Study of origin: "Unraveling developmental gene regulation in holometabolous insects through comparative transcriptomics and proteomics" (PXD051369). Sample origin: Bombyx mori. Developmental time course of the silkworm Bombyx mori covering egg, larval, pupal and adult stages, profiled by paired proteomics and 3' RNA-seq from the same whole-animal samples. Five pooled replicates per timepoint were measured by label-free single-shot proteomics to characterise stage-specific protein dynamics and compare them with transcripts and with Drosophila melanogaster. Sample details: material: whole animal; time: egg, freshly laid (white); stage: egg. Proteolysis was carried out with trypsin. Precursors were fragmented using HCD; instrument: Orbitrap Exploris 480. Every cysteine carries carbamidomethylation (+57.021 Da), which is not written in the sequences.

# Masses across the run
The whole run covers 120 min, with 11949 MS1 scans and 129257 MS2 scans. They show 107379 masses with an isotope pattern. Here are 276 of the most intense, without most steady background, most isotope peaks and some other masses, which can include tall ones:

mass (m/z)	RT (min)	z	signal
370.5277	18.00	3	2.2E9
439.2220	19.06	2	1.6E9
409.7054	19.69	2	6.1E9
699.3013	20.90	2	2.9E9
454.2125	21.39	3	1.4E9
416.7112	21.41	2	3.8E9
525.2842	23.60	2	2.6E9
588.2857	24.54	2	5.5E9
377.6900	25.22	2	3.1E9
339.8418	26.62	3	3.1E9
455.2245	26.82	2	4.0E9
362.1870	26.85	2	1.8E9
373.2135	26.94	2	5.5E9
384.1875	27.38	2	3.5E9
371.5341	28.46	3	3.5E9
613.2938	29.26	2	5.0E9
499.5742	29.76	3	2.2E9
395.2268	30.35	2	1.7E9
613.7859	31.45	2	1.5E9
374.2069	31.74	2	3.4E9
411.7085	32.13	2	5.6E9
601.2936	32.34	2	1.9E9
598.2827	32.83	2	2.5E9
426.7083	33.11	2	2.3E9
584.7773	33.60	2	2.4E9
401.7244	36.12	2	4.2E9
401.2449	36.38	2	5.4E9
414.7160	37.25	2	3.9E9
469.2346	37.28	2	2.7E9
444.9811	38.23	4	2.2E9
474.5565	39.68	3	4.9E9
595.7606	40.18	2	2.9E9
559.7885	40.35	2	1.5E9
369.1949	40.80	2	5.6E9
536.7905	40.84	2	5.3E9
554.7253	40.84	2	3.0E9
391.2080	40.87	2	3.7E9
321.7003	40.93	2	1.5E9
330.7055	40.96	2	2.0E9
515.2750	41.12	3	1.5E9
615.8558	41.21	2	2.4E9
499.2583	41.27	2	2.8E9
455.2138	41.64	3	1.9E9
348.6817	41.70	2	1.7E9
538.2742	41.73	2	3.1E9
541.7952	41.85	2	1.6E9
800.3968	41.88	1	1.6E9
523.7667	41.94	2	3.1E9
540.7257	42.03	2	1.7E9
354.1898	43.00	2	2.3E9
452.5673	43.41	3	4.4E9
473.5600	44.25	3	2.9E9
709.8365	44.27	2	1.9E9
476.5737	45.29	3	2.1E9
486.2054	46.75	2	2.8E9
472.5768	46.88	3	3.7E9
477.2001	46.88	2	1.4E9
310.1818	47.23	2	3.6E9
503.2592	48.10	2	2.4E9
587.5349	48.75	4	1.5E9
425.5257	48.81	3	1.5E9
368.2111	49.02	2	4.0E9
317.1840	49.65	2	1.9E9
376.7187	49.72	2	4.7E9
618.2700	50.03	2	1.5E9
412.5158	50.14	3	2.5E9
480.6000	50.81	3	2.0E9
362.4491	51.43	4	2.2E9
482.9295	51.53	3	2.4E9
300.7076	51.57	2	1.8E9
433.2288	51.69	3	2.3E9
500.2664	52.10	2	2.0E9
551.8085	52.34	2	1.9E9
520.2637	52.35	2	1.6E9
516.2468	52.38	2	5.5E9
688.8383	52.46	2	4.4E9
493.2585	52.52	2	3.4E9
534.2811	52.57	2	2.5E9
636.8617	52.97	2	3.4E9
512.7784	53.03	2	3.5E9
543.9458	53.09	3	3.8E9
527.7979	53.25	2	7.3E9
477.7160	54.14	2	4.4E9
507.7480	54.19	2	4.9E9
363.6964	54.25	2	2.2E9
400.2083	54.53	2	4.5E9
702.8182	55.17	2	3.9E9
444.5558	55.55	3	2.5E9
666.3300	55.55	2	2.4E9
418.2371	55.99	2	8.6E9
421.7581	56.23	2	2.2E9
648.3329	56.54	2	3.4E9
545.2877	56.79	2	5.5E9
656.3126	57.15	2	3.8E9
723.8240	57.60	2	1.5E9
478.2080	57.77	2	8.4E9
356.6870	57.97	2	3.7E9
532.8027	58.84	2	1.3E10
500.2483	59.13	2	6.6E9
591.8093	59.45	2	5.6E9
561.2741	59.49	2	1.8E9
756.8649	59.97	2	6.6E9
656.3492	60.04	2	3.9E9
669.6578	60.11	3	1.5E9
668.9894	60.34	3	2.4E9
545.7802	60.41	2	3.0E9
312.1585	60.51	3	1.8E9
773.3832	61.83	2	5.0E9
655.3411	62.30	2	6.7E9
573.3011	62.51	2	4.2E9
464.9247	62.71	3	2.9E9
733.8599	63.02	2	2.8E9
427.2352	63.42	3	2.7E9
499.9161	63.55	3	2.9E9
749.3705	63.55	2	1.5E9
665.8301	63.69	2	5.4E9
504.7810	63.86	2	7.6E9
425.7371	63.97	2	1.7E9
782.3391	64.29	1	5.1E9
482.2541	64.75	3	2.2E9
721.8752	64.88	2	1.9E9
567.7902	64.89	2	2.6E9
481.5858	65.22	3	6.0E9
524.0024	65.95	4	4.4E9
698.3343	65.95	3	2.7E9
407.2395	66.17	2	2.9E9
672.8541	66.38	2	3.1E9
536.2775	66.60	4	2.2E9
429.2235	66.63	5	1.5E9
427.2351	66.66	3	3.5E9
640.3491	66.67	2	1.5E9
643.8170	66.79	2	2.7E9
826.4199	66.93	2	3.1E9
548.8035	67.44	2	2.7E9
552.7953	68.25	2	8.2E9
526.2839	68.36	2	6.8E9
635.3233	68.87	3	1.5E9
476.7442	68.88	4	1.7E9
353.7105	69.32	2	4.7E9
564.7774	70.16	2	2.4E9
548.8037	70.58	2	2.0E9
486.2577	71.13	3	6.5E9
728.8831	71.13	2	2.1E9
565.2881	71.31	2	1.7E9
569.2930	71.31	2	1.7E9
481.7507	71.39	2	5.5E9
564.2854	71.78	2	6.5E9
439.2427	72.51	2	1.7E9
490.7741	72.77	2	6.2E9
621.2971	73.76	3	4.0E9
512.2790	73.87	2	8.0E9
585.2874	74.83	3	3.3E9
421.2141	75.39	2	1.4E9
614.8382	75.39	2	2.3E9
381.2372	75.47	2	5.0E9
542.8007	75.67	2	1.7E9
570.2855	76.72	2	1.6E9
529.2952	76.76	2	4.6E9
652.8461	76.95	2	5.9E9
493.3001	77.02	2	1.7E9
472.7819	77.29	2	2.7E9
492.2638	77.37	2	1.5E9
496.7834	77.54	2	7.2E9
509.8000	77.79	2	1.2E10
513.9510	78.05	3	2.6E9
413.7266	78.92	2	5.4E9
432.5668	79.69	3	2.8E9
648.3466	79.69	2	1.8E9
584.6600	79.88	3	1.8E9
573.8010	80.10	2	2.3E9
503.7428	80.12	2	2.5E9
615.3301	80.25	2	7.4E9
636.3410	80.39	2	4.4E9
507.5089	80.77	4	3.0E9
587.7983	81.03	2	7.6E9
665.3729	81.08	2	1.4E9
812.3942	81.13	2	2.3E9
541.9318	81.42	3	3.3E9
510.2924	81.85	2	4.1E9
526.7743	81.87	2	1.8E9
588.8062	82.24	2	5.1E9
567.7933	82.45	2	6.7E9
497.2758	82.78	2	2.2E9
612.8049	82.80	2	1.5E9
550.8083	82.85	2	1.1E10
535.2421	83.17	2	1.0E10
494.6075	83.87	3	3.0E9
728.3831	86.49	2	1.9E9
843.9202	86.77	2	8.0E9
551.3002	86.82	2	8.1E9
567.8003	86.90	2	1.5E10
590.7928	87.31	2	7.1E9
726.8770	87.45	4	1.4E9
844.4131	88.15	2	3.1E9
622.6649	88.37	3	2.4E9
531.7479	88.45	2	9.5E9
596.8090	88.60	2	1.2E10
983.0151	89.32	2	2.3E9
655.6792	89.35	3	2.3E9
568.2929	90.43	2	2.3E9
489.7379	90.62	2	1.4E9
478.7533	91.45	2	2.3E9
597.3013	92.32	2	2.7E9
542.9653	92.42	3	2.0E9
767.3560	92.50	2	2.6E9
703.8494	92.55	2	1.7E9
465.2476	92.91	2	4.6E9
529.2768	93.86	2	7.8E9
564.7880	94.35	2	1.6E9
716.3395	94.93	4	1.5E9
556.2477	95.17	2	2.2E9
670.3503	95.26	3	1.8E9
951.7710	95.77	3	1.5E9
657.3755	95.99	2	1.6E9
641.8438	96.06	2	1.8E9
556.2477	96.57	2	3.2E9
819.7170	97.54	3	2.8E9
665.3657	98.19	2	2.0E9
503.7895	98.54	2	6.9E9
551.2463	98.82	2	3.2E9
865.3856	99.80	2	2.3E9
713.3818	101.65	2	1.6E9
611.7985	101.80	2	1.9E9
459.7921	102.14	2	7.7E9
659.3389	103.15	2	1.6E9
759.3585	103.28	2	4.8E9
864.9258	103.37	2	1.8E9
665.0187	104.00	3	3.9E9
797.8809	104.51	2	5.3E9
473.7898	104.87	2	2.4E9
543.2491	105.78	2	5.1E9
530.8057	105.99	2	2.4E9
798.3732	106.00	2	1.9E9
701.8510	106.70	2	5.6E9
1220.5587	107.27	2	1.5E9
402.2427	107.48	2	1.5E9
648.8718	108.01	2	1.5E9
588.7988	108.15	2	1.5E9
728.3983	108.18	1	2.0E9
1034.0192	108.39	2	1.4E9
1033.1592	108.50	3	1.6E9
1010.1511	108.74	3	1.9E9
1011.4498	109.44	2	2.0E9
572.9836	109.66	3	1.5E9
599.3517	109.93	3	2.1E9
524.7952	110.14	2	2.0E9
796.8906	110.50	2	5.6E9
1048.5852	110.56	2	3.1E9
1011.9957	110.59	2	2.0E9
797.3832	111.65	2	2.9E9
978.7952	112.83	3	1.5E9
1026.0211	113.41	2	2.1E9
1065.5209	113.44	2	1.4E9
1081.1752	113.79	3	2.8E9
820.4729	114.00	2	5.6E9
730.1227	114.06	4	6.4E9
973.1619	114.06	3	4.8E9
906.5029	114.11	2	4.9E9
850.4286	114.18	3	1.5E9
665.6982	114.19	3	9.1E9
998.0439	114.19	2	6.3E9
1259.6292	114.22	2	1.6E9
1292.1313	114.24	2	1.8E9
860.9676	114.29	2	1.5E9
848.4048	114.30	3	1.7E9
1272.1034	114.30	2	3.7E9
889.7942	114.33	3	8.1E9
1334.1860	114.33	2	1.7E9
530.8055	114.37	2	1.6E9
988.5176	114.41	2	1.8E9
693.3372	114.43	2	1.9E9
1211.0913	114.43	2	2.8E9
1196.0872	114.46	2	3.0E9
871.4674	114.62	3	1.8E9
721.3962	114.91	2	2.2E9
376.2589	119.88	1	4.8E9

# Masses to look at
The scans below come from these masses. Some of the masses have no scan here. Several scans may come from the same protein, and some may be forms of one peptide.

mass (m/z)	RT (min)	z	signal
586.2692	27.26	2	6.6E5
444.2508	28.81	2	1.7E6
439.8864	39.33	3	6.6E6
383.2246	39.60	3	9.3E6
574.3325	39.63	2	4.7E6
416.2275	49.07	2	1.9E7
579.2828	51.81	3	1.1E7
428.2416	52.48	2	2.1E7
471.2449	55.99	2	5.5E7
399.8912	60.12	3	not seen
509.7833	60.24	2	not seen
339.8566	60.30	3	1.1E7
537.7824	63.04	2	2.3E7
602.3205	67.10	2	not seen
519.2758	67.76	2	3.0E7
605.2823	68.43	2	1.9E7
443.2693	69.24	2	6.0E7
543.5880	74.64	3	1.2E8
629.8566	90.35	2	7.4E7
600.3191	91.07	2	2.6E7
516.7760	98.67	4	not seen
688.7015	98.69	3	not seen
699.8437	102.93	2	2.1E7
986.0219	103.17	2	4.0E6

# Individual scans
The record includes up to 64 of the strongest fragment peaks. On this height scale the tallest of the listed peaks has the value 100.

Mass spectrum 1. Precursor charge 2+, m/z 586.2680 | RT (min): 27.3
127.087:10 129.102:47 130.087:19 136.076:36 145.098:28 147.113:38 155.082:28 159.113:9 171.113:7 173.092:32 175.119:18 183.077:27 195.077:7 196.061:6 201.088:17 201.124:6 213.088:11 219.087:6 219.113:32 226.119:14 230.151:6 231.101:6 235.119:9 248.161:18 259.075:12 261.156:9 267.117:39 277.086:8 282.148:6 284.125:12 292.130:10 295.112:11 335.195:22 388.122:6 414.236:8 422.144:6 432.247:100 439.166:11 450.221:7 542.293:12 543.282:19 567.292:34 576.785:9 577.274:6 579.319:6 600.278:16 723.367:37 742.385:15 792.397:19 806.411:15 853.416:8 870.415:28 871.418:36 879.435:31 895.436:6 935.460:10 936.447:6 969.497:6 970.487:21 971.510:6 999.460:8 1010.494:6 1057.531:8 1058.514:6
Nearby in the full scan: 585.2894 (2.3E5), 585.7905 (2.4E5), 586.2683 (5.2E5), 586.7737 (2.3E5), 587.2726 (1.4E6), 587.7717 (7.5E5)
Peaks accounted for: 432.25 y4; 129.10 y1-18; 147.11 y1; 723.37 y6; 136.08 immonium Y; 173.09 b2; 145.10 a2; 870.42 y7; 155.08 b2-18; 335.20 y3; 130.09 y1-17; 543.28 y5-17; 248.16 y2; 806.41 y7-64; 226.12 int QP; 259.08 int EM[Oxidation]-18; 284.13 b3-18; 542.29 y5-18; 439.17 int M[Oxidation]YQ; 213.09 int TE-18; 292.13 int YQ; 277.09 int EM[Oxidation]; 999.46 y8; 414.24 y4-18; 231.10 int TE; 230.15 y2-18; 577.27 precursor-18^2
Hits: {"ATEM[Oxidation]YQPSTK": "99%"}

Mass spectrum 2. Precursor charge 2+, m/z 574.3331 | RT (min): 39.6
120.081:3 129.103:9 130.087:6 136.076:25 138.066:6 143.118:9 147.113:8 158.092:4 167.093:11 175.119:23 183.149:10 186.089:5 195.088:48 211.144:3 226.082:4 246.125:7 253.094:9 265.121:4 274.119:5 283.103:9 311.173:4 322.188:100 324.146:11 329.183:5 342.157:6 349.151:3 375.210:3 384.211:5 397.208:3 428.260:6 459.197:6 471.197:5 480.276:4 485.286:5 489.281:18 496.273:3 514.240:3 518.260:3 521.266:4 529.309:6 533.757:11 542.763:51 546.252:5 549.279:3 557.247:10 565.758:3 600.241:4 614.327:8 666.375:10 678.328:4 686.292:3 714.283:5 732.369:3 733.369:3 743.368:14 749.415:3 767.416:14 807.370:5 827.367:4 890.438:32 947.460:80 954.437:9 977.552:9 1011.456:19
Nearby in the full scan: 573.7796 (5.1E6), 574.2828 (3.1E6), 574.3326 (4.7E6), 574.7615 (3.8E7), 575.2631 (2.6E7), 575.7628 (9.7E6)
Peaks accounted for: 175.12 y1; 489.28 y9^2; 767.42 y7; 666.38 y6; 143.12 a2; 977.55 y9; 428.26 y4; 529.31 y5; 384.21 y7^2; 158.09 y1-17; 480.28 y9-18^2; 375.21 y7-18^2
Hits: {"AVPITHTGPVR": "99%"}
Likely interfering peptide: HGFEENLM[Oxidation]R (2+), giving 195.09 b2; 342.16 b3; 471.20 b4; 549.28 y4; 600.24 b5; 678.33 y5; 714.28 b6; 807.37 y6; 827.37 b7; 954.44 y7; 1011.46 y8

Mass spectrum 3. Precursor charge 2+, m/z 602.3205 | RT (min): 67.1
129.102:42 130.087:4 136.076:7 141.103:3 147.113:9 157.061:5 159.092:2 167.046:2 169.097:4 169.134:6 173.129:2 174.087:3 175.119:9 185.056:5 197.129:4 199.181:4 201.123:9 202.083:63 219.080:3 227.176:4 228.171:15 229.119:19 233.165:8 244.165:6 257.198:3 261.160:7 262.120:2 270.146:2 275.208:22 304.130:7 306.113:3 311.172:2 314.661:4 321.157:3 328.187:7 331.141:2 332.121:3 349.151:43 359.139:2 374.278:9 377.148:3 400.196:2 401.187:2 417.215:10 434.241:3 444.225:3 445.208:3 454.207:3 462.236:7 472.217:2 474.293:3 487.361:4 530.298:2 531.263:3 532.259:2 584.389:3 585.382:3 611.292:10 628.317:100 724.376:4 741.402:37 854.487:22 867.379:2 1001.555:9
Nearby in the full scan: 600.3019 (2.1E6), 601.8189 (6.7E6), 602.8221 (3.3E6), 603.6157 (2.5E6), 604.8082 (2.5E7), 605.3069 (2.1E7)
Peaks accounted for: 628.32 y5; 202.08 b2; 349.15 b3; 741.40 y6; 854.49 y7; 611.29 y5-17; 175.12 y1; 1001.56 y8; 233.17 int FL-28; 462.24 b4; 261.16 int FL; 185.06 b2-17; 724.38 y6-17; 199.18 int LL-28; 314.66 y5^2; 227.18 int LL; 434.24 a4; 321.16 a3; 445.21 b4-17; 444.23 b4-18; 174.09 a2; 531.26 y4; 332.12 b3-17; 454.21 int PNNQ; 262.12 int NF; 331.14 b3-18; 400.20 y3-17
Hits: {"SNFLLPNNQR with an M+1 precursor": "99%"}

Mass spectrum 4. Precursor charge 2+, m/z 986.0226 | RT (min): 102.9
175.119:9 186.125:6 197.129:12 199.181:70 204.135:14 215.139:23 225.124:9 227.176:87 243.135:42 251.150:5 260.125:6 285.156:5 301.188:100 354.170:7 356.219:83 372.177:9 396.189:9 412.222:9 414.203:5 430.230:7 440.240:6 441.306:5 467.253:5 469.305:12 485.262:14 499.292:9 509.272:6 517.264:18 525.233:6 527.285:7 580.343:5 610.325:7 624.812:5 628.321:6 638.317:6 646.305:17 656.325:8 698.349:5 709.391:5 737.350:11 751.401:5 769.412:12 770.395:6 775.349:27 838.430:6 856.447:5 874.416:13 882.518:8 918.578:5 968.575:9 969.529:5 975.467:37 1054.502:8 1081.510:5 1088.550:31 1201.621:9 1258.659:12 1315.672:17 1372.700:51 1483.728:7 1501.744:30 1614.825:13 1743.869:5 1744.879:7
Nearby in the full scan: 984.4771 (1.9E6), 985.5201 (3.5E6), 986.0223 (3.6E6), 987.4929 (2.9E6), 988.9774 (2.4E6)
Peaks accounted for: 301.19 y3; 227.18 b2; 356.22 b3; 199.18 a2; 1372.70 y14; 243.14 int LE; 975.47 y9; 1088.55 y10; 1501.74 y15; 775.35 y7; 215.14 int LT; 517.26 y5; 1315.67 y13; 646.31 y6; 485.26 int LELE; 204.14 y2; 874.42 y8; 1614.83 y16; 1258.66 y12; 469.31 b4; 197.13 int LT-18; 769.41 b8; 225.12 int LE-18; 372.18 int ELE; 412.22 y4-18; 430.23 y4; 1483.73 y15-18; 1744.88 y17+i; 354.17 int ELE-18; 186.13 y2-18; 285.16 int GGGL; 1743.87 y17; 751.40 b8-18; 441.31 a4
Hits: {"LLELEGGGLLTVEESEPGK with an M+1 precursor": "99%"}

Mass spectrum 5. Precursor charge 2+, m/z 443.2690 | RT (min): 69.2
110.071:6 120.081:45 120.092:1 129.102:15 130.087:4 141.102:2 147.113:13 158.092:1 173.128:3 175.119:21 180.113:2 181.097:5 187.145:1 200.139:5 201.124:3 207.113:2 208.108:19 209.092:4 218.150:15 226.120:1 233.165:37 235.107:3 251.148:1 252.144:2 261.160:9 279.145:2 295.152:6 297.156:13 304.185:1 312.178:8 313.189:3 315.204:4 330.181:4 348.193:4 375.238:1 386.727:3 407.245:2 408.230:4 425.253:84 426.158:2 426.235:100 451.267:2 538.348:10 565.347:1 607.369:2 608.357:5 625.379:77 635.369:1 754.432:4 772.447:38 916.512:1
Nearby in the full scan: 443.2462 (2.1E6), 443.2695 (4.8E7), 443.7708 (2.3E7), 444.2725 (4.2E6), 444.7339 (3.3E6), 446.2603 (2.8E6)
Peaks accounted for: 625.38 y5; 120.08 immonium F; 772.45 y6; 233.17 a2; 175.12 y1; 538.35 y4; 261.16 b2; 312.18 y2; 110.07 immonium H; 295.15 y2-17; 608.36 y5-17; 330.18 b3-18; 348.19 b3; 754.43 y6-18; 201.12 int SL; 386.73 y6^2; 173.13 int SL-28; 235.11 int FS; 313.19 y5^2; 207.11 int FS-28; 451.27 int SLLH; 607.37 y5-18; 158.09 y1-17; 304.19 y5-18^2
Hits: {"IFSLLHR": "90%"}

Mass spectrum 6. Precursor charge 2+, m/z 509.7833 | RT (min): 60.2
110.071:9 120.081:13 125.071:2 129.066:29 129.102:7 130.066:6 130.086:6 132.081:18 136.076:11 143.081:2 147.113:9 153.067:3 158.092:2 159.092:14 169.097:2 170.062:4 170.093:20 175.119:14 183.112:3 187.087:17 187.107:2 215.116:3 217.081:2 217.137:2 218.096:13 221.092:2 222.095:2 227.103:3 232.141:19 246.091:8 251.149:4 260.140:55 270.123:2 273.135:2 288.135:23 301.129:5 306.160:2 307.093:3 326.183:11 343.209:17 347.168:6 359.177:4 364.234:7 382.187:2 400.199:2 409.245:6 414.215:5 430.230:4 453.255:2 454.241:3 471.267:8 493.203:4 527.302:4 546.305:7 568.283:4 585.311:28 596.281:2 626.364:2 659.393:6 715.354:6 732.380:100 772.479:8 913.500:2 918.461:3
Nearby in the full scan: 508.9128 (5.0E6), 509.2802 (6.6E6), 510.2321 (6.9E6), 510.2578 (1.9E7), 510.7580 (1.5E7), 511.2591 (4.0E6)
Peaks accounted for: 218.10 a2; 136.08 immonium Y; 147.11 y1; 110.07 immonium H; 772.48 y6; 246.09 b2; 129.10 y1-18; 546.31 y4; 130.09 y1-17; 409.25 y3; 659.39 y5; 359.18 b3
Hits: {"NMLLHYVK with an M+1 precursor": "75%", "other": "25%"}

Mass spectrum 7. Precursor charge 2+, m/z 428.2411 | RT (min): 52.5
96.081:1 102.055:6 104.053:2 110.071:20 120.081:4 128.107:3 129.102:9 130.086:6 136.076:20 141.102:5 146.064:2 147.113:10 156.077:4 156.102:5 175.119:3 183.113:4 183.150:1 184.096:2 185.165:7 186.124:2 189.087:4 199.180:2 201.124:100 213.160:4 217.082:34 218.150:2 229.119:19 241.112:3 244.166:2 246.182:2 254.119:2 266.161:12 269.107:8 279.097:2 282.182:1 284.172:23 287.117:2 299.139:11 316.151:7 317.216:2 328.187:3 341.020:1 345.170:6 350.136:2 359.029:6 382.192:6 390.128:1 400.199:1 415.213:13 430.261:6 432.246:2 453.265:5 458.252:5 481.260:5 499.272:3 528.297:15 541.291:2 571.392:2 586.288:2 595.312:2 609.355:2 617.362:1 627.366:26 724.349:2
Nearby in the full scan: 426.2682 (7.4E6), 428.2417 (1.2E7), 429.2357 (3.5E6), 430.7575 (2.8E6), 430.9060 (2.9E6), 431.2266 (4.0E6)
Peaks accounted for: 201.12 a2; 627.37 y5; 284.17 y2; 110.07 immonium H; 229.12 b2; 528.30 y4; 415.21 y3; 266.16 y2-18; 147.11 y1; 129.10 y1-18; 269.11 int MH; 185.17 int IV-28; 130.09 y1-17; 382.19 int LMH; 481.26 int VLMH; 213.16 int IV; 328.19 b3; 241.11 int MH-28; 104.05 immonium M
Hits: {"DIVLMHK": "85%", "other": "15%"}

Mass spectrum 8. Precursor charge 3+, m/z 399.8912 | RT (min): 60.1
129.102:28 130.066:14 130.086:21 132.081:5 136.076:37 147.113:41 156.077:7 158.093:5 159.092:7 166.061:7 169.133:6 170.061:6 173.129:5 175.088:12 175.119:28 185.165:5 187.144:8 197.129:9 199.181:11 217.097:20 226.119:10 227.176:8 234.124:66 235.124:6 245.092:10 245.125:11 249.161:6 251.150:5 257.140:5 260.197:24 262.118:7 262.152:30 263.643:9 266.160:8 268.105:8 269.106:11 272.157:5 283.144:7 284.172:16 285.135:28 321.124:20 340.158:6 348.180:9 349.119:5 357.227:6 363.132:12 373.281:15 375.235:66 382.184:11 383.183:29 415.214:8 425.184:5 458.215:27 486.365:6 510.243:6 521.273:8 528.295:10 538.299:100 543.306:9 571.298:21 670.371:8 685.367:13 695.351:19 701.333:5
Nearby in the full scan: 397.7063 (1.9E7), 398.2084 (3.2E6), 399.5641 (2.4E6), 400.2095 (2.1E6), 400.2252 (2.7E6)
Relative to scan 7, this peptide measures about 342.18 Da heavier. Shared peaks include scan 7's y1, y2, y3 and y4. Shifted by that mass: that scan's b2 to 571.30 (b4 here), b3 to 670.37 (b5 here).
Peaks accounted for: 147.11 y1; 129.10 y1-18; 458.22 b3; 130.09 y1-17; 571.30 b4; 284.17 y2; 528.30 y4; 543.31 a4; 415.21 y3; 266.16 y2-18; 670.37 b5; 159.09 immonium W
Hits: {"WRDIVLMHK": "99%"}

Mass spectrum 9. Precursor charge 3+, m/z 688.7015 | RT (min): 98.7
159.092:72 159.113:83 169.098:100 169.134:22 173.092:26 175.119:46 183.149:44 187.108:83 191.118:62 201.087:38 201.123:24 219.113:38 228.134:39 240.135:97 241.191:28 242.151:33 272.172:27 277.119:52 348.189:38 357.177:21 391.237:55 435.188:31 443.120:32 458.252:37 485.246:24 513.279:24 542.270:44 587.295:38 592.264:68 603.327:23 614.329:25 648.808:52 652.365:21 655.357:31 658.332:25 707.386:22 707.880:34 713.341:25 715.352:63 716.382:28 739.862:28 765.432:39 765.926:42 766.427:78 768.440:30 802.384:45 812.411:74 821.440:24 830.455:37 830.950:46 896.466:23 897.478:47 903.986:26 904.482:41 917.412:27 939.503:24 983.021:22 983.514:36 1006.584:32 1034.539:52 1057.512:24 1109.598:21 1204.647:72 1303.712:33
Peaks accounted for: 169.10 b2-18; 240.14 b3-18; 187.11 b2; 159.11 a2; 766.43 y15^2+i; 1204.65 y12; 1034.54 y10; 897.48 y9; 830.95 y16^2+i; 542.27 y6; 765.93 y15^2; 904.48 y17^2+i; 348.19 y4; 830.46 y16^2; 983.51 y19^2+i; 707.88 y14-17^2; 1303.71 y13; 655.36 y7; 435.19 int SAFE; 768.44 y8; 716.38 y14^2; 903.99 y17^2; 939.50 y18^2; 485.25 y5; 821.44 y16-18^2; 983.02 y19^2; 707.39 y14-18^2; 652.37 y13^2; 357.18 int EVQ
Hits: {"VSAFEVQVGLHELLGHGSGK": "99%"}

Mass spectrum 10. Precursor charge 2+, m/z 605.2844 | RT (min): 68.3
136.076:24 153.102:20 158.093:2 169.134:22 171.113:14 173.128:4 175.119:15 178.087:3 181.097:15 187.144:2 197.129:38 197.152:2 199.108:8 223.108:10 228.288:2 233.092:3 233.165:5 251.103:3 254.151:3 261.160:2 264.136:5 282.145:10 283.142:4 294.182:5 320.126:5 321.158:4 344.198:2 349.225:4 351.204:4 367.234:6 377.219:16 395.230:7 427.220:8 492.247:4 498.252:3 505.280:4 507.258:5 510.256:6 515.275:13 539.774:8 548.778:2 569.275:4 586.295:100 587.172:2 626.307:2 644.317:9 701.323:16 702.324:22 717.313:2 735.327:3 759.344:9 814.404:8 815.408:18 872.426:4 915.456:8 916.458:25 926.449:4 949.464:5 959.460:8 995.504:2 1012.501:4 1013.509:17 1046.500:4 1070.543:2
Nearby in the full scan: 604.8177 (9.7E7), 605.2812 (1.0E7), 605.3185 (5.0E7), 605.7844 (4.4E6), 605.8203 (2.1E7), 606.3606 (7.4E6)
Peaks accounted for: 136.08 immonium Y; 175.12 y1; 515.28 y4; 223.11 a2; 759.34 y6; 644.32 y5; 959.46 y8; 320.13 b3-18; 1046.50 y9; 872.43 y7; 233.09 b2-18; 498.25 y4-17; 251.10 b2; 158.09 y1-17; 626.31 y5-18
Hits: {"YSSLDEPWGR": "90%"}

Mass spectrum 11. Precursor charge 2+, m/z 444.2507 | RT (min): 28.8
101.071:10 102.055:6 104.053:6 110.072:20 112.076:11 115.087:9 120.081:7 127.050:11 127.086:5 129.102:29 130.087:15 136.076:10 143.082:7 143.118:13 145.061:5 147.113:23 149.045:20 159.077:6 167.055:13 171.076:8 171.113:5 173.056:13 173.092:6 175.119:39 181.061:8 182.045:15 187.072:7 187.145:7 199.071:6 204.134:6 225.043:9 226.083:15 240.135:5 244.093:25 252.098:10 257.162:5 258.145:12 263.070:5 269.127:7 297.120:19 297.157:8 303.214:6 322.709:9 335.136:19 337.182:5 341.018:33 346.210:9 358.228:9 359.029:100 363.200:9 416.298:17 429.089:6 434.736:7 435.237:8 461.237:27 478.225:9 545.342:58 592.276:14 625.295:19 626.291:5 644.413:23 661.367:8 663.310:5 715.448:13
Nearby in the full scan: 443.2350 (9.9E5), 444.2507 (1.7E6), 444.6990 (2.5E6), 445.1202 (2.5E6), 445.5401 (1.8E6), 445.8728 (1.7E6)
Peaks accounted for: 545.34 y4; 175.12 y1; 244.09 b3; 644.41 y5; 416.30 y3; 226.08 b3-18; 715.45 y6; 173.06 b2; 358.23 y6^2; 322.71 y5^2; 102.06 immonium E; 303.21 y2; 145.06 a2
Hits: {"GDAVELKR": "95%"}

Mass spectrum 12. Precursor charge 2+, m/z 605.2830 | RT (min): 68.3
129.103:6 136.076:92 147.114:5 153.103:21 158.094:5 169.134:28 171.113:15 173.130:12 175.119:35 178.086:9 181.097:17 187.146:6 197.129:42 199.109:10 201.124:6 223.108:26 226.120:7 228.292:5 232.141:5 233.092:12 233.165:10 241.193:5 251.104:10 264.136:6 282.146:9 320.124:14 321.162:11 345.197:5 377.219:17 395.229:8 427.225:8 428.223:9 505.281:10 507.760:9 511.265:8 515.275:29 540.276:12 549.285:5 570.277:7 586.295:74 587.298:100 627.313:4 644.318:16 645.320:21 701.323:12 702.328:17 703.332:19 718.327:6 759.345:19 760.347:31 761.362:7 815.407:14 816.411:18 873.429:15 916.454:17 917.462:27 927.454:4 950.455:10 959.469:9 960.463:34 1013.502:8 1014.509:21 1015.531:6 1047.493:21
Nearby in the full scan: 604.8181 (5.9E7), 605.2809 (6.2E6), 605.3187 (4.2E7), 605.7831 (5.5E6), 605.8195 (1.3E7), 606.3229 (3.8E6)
The same precursor as scan 10 and at about the same time. The peaks in common include scan 10's b2, y1, y4, y5, y6 and y8.
Peaks accounted for: 136.08 immonium Y; 175.12 y1; 515.28 y4; 223.11 a2; 759.35 y6; 644.32 y5; 320.12 b3-18; 233.09 b2-18; 251.10 b2; 959.47 y8; 158.09 y1-17; 232.14 y2
Hits: {"YSSLDEPWGR": "99%"}

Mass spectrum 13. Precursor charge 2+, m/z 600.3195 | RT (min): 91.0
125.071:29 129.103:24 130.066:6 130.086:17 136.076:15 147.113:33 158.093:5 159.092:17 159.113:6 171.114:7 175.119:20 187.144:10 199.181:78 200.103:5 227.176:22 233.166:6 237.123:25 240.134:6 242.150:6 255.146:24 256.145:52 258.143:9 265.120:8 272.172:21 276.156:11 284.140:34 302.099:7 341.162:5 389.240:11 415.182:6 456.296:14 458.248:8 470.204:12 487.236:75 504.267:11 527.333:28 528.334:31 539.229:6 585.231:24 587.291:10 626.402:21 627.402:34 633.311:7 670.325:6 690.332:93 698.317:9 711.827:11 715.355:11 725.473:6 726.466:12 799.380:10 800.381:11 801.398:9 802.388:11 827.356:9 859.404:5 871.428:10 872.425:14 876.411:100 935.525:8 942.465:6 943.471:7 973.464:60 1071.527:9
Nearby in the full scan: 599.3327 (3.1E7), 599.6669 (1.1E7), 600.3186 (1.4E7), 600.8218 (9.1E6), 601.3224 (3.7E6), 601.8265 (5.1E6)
Peaks accounted for: 876.41 y7; 690.33 y6; 199.18 a2; 487.24 y8^2; 973.46 y8; 256.15 int PW-28; 284.14 int PW; 147.11 y1; 129.10 y1-18; 585.23 int PWGED; 227.18 b2; 159.09 immonium W; 130.09 y1-17; 470.20 int PWGE; 504.27 y4; 276.16 y2; 389.24 y3; 258.14 y2-18; 698.32 int PWGEDL; 302.10 int GED; 633.31 y5; 415.18 int GEDL; 341.16 int PWG
Hits: {"LLPWGEDLEK": "99%"}

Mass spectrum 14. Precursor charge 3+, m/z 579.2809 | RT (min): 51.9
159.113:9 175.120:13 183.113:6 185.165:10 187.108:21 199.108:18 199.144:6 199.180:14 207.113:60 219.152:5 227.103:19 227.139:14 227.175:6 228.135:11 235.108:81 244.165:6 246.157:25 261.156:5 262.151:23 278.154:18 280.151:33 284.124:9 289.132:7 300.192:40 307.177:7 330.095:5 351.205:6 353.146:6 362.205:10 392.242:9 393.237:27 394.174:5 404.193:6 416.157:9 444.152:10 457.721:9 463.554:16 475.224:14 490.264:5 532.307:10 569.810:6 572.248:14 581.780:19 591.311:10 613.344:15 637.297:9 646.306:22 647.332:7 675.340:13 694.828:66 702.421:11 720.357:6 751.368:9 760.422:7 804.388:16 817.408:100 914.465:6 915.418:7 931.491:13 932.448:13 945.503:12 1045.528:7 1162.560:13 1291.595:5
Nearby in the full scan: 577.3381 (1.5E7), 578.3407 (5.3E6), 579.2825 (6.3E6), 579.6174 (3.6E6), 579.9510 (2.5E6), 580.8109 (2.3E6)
Peaks accounted for: 817.41 y7; 235.11 b2; 694.83 y12^2; 207.11 a2; 262.15 y2; 646.31 y11^2; 581.78 y10^2; 227.10 int PE; 199.11 int PE-28; 463.55 y12^3; 572.25 int PEGCK; 1162.56 y10; 175.12 y1; 945.50 y8; 591.31 y5; 444.15 int PEGC; 637.30 y11-18^2; 751.37 y13^2; 284.12 int PEG; 289.13 int CK; 720.36 y6; 1291.60 y11; 490.26 y4
Hits: {"YALPEGCKPETVESR": "99%"}

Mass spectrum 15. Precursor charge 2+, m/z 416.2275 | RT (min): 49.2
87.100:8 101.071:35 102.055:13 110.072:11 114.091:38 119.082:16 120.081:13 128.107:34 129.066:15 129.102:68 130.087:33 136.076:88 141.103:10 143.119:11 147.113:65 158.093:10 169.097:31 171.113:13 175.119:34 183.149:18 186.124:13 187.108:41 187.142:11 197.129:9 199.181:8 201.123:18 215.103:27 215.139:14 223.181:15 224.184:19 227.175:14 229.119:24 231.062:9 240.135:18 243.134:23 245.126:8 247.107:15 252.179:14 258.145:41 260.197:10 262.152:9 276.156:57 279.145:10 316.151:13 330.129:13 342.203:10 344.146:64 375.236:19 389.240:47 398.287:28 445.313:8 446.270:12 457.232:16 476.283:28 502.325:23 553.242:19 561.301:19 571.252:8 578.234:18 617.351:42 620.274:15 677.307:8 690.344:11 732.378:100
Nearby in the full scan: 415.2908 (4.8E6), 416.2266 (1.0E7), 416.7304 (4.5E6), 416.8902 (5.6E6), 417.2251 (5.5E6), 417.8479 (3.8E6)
Peaks accounted for: 732.38 y6; 129.10 y1-18; 147.11 y1; 344.15 int DDI; 276.16 y2; 389.24 y3; 617.35 y5; 187.11 a2; 258.15 y2-18; 130.09 y1-17; 215.10 b2; 502.33 y4; 457.23 int DDIL; 330.13 b3; 102.06 immonium E; 342.20 int DIL
Hits: {"VDDILEK": "99%"}

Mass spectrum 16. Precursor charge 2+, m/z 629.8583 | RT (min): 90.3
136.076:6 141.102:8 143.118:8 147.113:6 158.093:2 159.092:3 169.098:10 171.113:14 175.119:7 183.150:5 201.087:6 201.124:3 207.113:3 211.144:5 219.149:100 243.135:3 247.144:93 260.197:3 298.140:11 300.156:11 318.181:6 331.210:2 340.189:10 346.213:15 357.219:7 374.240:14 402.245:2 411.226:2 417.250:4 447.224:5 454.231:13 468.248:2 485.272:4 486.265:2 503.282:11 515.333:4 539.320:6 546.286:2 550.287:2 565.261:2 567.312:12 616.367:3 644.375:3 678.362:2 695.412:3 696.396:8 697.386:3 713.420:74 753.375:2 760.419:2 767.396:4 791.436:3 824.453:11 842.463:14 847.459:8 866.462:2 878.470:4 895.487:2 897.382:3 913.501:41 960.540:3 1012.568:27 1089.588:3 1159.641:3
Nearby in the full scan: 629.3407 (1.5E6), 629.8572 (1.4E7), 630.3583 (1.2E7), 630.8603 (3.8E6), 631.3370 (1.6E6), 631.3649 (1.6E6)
Peaks accounted for: 219.15 a2; 247.14 b2; 713.42 y6; 913.50 y8; 1012.57 y9; 346.21 b3; 842.46 y7; 171.11 int VA; 374.24 y3; 454.23 int PLEN; 567.31 int PLENL; 824.45 y7-18; 503.28 y4; 300.16 int VAE; 298.14 int AEP; 340.19 int EPL; 143.12 int VA-28; 696.40 y6-17; 201.09 int AE; 318.18 int FVA; 147.11 y1; 183.15 int PL-28; 211.14 int PL; 447.22 int FVAE; 485.27 y4-18; 417.25 b4; 616.37 y5; 1159.64 y10; 260.20 y2; 695.41 y6-18; 243.14 int LE; 411.23 int AEPL; 895.49 y8-18
Hits: {"VFVAEPLENLK": "99%"}
Likely interfering peptide: FKGNYGDDISFELAGVR (3+), giving 175.12 y1; 331.21 y3; 402.25 y4; 515.33 y5; 644.38 y6; 791.44 y7; 878.47 y8

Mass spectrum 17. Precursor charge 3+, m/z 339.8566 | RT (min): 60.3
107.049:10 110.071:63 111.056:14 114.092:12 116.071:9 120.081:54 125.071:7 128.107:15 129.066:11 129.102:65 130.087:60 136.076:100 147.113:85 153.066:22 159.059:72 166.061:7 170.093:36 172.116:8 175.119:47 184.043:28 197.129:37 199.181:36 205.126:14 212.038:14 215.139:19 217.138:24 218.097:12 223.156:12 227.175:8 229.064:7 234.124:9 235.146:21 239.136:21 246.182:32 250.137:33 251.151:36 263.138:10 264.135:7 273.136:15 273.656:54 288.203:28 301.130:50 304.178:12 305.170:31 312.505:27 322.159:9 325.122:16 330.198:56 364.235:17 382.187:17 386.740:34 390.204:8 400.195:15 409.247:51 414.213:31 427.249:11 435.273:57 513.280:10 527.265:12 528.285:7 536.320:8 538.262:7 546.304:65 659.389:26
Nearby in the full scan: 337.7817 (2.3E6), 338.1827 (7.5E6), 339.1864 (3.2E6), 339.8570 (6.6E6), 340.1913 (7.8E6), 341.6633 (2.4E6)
Peaks accounted for: 136.08 immonium Y; 147.11 y1; 129.10 y1-18; 546.30 y4; 110.07 immonium H; 130.09 y1-17; 330.20 y5^2; 273.66 y4^2; 409.25 y3; 386.74 y6^2; 246.18 y2; 414.21 int LHY; 659.39 y5; 364.24 int LLH; 205.13 y3^2; 218.10 a2; 513.28 int LHYV; 229.06 b2-17
Hits: {"NMLLHYVK": "99%"}

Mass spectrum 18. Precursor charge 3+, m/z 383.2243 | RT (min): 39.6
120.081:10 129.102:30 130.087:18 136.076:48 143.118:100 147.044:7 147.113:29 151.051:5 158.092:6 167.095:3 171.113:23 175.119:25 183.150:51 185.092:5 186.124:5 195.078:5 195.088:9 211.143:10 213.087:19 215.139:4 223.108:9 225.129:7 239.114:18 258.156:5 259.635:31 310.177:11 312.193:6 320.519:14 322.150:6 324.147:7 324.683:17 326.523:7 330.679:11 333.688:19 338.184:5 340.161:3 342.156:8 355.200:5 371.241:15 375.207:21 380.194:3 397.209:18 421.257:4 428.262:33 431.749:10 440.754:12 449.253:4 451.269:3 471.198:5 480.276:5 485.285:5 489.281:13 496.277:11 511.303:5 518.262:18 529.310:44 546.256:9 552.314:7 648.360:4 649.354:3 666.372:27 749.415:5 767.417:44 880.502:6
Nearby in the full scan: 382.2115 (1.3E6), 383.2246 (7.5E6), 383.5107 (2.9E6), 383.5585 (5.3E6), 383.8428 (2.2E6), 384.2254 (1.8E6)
Same neutral mass as scan 2, in a different charge state and at about the same time. Shared peaks include scan 2's y1, y4, y5, y6, y7 and y9^2.
Peaks accounted for: 143.12 a2; 183.15 int PI-28; 529.31 y5; 767.42 y7; 428.26 y4; 666.37 y6; 175.12 y1; 171.11 b2; 375.21 y7-18^2; 333.69 y6^2; 239.11 int TH; 324.68 y6-18^2; 371.24 y3; 489.28 y9^2; 440.75 y8^2; 211.14 int PI; 431.75 y8-18^2; 326.52 y9^3; 880.50 y8; 312.19 int PIT; 158.09 y1-17; 322.15 int THT-18; 186.12 y3^2; 355.20 int TGPV; 480.28 y9-18^2; 511.30 y5-18; 215.14 int IT; 449.25 int PITH; 648.36 y6-18; 340.16 int THT
Hits: {"AVPITHTGPVR": "99%"}

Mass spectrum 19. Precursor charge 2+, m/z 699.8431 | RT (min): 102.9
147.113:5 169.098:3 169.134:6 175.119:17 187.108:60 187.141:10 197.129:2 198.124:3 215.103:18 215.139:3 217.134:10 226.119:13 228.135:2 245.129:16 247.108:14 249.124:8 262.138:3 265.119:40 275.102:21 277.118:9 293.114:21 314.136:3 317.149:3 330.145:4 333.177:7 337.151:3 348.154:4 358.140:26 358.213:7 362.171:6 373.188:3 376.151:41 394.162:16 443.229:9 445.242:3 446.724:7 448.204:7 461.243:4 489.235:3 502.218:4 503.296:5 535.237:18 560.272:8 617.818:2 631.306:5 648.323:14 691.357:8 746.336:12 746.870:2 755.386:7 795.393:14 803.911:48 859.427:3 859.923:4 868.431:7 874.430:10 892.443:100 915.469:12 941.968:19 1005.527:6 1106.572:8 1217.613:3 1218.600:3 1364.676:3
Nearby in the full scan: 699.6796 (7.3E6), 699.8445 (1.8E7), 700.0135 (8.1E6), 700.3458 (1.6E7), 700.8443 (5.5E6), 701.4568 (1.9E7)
Peaks accounted for: 892.44 y8; 376.15 b3-18; 265.12 a2; 293.11 b2; 275.10 b2-18; 535.24 y5; 394.16 b3; 245.13 int PF; 795.39 y7; 648.32 y6; 874.43 y8-18; 217.13 int PF-28; 560.27 int PFLSD; 1106.57 y10; 448.20 y4; 333.18 y3; 358.21 int IPF; 446.72 y8^2; 1005.53 y9; 147.11 y1; 631.31 int PFLSDA; 262.14 y2; 489.24 b4-18; 215.14 int TI; 445.24 int PFLS; 197.13 int TI-18
Hits: {"EYTIPFLSDADK": "99%"}

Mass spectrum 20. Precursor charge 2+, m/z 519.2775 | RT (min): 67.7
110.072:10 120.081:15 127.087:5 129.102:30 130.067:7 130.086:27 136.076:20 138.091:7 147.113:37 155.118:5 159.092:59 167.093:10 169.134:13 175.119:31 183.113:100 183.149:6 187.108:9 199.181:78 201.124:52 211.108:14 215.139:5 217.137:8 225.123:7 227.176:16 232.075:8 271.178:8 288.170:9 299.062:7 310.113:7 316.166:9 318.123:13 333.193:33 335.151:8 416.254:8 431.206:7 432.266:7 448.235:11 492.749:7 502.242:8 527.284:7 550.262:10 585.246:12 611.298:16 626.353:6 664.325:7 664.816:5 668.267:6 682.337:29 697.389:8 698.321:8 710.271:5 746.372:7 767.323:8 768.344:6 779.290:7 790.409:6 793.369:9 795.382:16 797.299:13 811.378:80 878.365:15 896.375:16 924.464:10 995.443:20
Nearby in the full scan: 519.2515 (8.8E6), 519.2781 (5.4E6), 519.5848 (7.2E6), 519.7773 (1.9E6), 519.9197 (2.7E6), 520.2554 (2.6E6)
Peaks accounted for: 811.38 y6; 199.18 a2; 175.12 y1; 682.34 y5; 136.08 immonium Y; 227.18 b2; 611.30 y4; 318.12 y2-17; 448.24 y3; 924.46 y7; 793.37 y6-18; 335.15 y2; 431.21 y3-17
Hits: {"LIEAYICR": "99%"}

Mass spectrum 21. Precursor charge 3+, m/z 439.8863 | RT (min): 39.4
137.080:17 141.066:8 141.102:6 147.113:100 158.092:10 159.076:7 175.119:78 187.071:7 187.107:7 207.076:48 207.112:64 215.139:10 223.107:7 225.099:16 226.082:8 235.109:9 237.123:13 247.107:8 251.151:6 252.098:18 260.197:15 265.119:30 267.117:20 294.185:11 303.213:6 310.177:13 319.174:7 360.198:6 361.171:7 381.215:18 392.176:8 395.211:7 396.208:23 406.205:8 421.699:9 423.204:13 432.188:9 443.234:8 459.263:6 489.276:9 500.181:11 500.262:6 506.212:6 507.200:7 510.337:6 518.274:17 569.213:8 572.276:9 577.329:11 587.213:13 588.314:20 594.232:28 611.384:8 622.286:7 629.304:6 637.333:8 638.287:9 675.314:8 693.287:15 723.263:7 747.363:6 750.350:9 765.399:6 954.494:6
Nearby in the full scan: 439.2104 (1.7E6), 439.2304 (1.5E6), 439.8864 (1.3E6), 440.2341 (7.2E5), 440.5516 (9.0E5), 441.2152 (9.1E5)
Peaks accounted for: 147.11 y1; 207.11 a2; 260.20 y2; 235.11 b2; 611.38 y5; 510.34 y4; 954.49 y8
Hits: {"AYENDNTHILK": "99%"}

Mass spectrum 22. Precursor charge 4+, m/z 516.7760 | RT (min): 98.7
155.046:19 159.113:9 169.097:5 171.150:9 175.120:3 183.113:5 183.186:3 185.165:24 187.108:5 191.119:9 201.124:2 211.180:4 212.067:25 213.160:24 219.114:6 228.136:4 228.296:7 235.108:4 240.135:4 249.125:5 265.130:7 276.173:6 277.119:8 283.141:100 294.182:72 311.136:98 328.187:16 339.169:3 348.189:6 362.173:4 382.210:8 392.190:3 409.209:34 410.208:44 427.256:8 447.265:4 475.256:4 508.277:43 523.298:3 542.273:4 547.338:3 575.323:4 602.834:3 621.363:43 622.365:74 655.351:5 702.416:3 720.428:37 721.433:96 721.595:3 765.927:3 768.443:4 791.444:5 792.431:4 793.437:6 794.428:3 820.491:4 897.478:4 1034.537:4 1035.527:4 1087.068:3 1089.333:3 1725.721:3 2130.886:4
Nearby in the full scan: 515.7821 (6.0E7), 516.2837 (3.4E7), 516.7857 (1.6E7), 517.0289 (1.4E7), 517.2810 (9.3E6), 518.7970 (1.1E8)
Same neutral mass as scan 9, in a different charge state and at about the same time. Shared peaks include that scan's b2, y4, y6, y7, y8, y9, y10 and y15^2.
Peaks accounted for: 159.11 a2; 348.19 y4; 169.10 b2-18; 187.11 b2; 655.35 y7; 768.44 y8; 1034.54 y10; 897.48 y9; 542.27 y6; 240.14 b3-18; 602.83 y12^2; 765.93 y15^2
Hits: {"VSAFEVQVGLHELLGHGSGK": "90%"}

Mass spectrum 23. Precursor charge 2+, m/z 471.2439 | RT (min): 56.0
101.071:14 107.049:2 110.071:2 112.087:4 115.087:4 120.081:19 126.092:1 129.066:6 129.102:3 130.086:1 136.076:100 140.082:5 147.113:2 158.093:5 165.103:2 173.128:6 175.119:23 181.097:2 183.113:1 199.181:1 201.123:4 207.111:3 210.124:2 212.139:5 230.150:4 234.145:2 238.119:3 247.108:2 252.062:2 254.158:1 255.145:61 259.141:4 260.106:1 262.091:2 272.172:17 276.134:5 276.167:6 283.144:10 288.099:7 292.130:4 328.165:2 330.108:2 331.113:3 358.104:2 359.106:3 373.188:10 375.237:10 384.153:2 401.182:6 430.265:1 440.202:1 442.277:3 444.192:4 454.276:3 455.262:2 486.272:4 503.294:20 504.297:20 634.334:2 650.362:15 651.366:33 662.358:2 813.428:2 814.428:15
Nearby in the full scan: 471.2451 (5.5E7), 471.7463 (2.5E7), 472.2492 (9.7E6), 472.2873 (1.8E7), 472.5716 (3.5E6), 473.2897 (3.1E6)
Peaks accounted for: 136.08 immonium Y; 175.12 y1; 503.29 y4; 120.08 immonium F; 650.36 y5; 101.07 a2; 375.24 y3; 173.13 int VT-28; 129.07 b2; 276.17 y2; 158.09 y1-17; 276.13 int FQ; 486.27 y4-17; 201.12 int VT; 292.13 b3; 259.14 y2-17; 112.09 immonium R-17; 813.43 y6; 183.11 int VT-18
Hits: {"GAYFQVTR": "99%"}

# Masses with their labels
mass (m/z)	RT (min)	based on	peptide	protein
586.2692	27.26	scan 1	ATEM[Oxidation]YQPSTK	Dipeptidyl peptidase 3 (A0A8R1WH64)
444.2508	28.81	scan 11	GDAVELKR	Dipeptidyl peptidase 3 (A0A8R1WH64)
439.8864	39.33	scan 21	AYENDNTHILK	Dipeptidyl peptidase 3 (A0A8R1WH64)
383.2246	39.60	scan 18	AVPITHTGPVR	SHSP domain-containing protein (A0A8R1WPL3)
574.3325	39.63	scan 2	AVPITHTGPVR	SHSP domain-containing protein (A0A8R1WPL3)
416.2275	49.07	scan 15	VDDILEK	Dipeptidyl peptidase 3 (A0A8R1WH64)
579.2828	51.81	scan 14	YALPEGCKPETVESR	SHSP domain-containing protein (A0A8R1WPL3)
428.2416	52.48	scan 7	DIVLMHK	Dipeptidyl peptidase 3 (A0A8R1WH64)
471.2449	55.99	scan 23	GAYFQVTR	Dipeptidyl peptidase 3 (A0A8R1WH64)
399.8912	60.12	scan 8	WRDIVLMHK	Dipeptidyl peptidase 3 (A0A8R1WH64)
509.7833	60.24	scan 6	NMLLHYVK with an M+1 precursor (uncertain)	Dipeptidyl peptidase 3 (A0A8R1WH64), if the peptide is right
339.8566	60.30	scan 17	NMLLHYVK	Dipeptidyl peptidase 3 (A0A8R1WH64)
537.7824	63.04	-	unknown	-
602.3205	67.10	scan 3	SNFLLPNNQR with an M+1 precursor	Dipeptidyl peptidase 3 (A0A8R1WH64)
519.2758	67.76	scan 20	LIEAYICR	Dipeptidyl peptidase 3 (A0A8R1WH64)
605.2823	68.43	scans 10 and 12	YSSLDEPWGR	Dipeptidyl peptidase 3 (A0A8R1WH64)
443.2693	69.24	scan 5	IFSLLHR	Dipeptidyl peptidase 3 (A0A8R1WH64)
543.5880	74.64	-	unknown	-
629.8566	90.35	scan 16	VFVAEPLENLK	Dipeptidyl peptidase 3 (A0A8R1WH64)
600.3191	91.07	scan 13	LLPWGEDLEK	Dipeptidyl peptidase 3 (A0A8R1WH64)
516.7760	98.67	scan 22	VSAFEVQVGLHELLGHGSGK	Dipeptidyl peptidase 3 (A0A8R1WH64)
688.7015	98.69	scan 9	VSAFEVQVGLHELLGHGSGK	Dipeptidyl peptidase 3 (A0A8R1WH64)
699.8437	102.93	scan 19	EYTIPFLSDADK	Dipeptidyl peptidase 3 (A0A8R1WH64)
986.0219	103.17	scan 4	LLELEGGGLLTVEESEPGK with an M+1 precursor	Dipeptidyl peptidase 3 (A0A8R1WH64)

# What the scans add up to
- Scans 1, 3, 4, 5, 7, 8, 9, 10, 11, 12, 13, 15, 16, 17, 19, 20, 21, 22 and 23: 17 peptides of Dipeptidyl peptidase 3 (101739960, A0A8R1WH64). These scans cover residues 50-59, 105-122, 178-188, 238-245, 282-289, 317-324, 397-406, 460-471, 479-498, 593-602, 618-636, 681-699, 714-721 and 742-748 of its 766 residues. Scan 6 may belong here too.
- Scans 2, 14 and 18: 2 peptides of SHSP domain-containing protein (101743710, A0A8R1WPL3). These scans cover residues 116-130 and 152-162 of its 188 residues.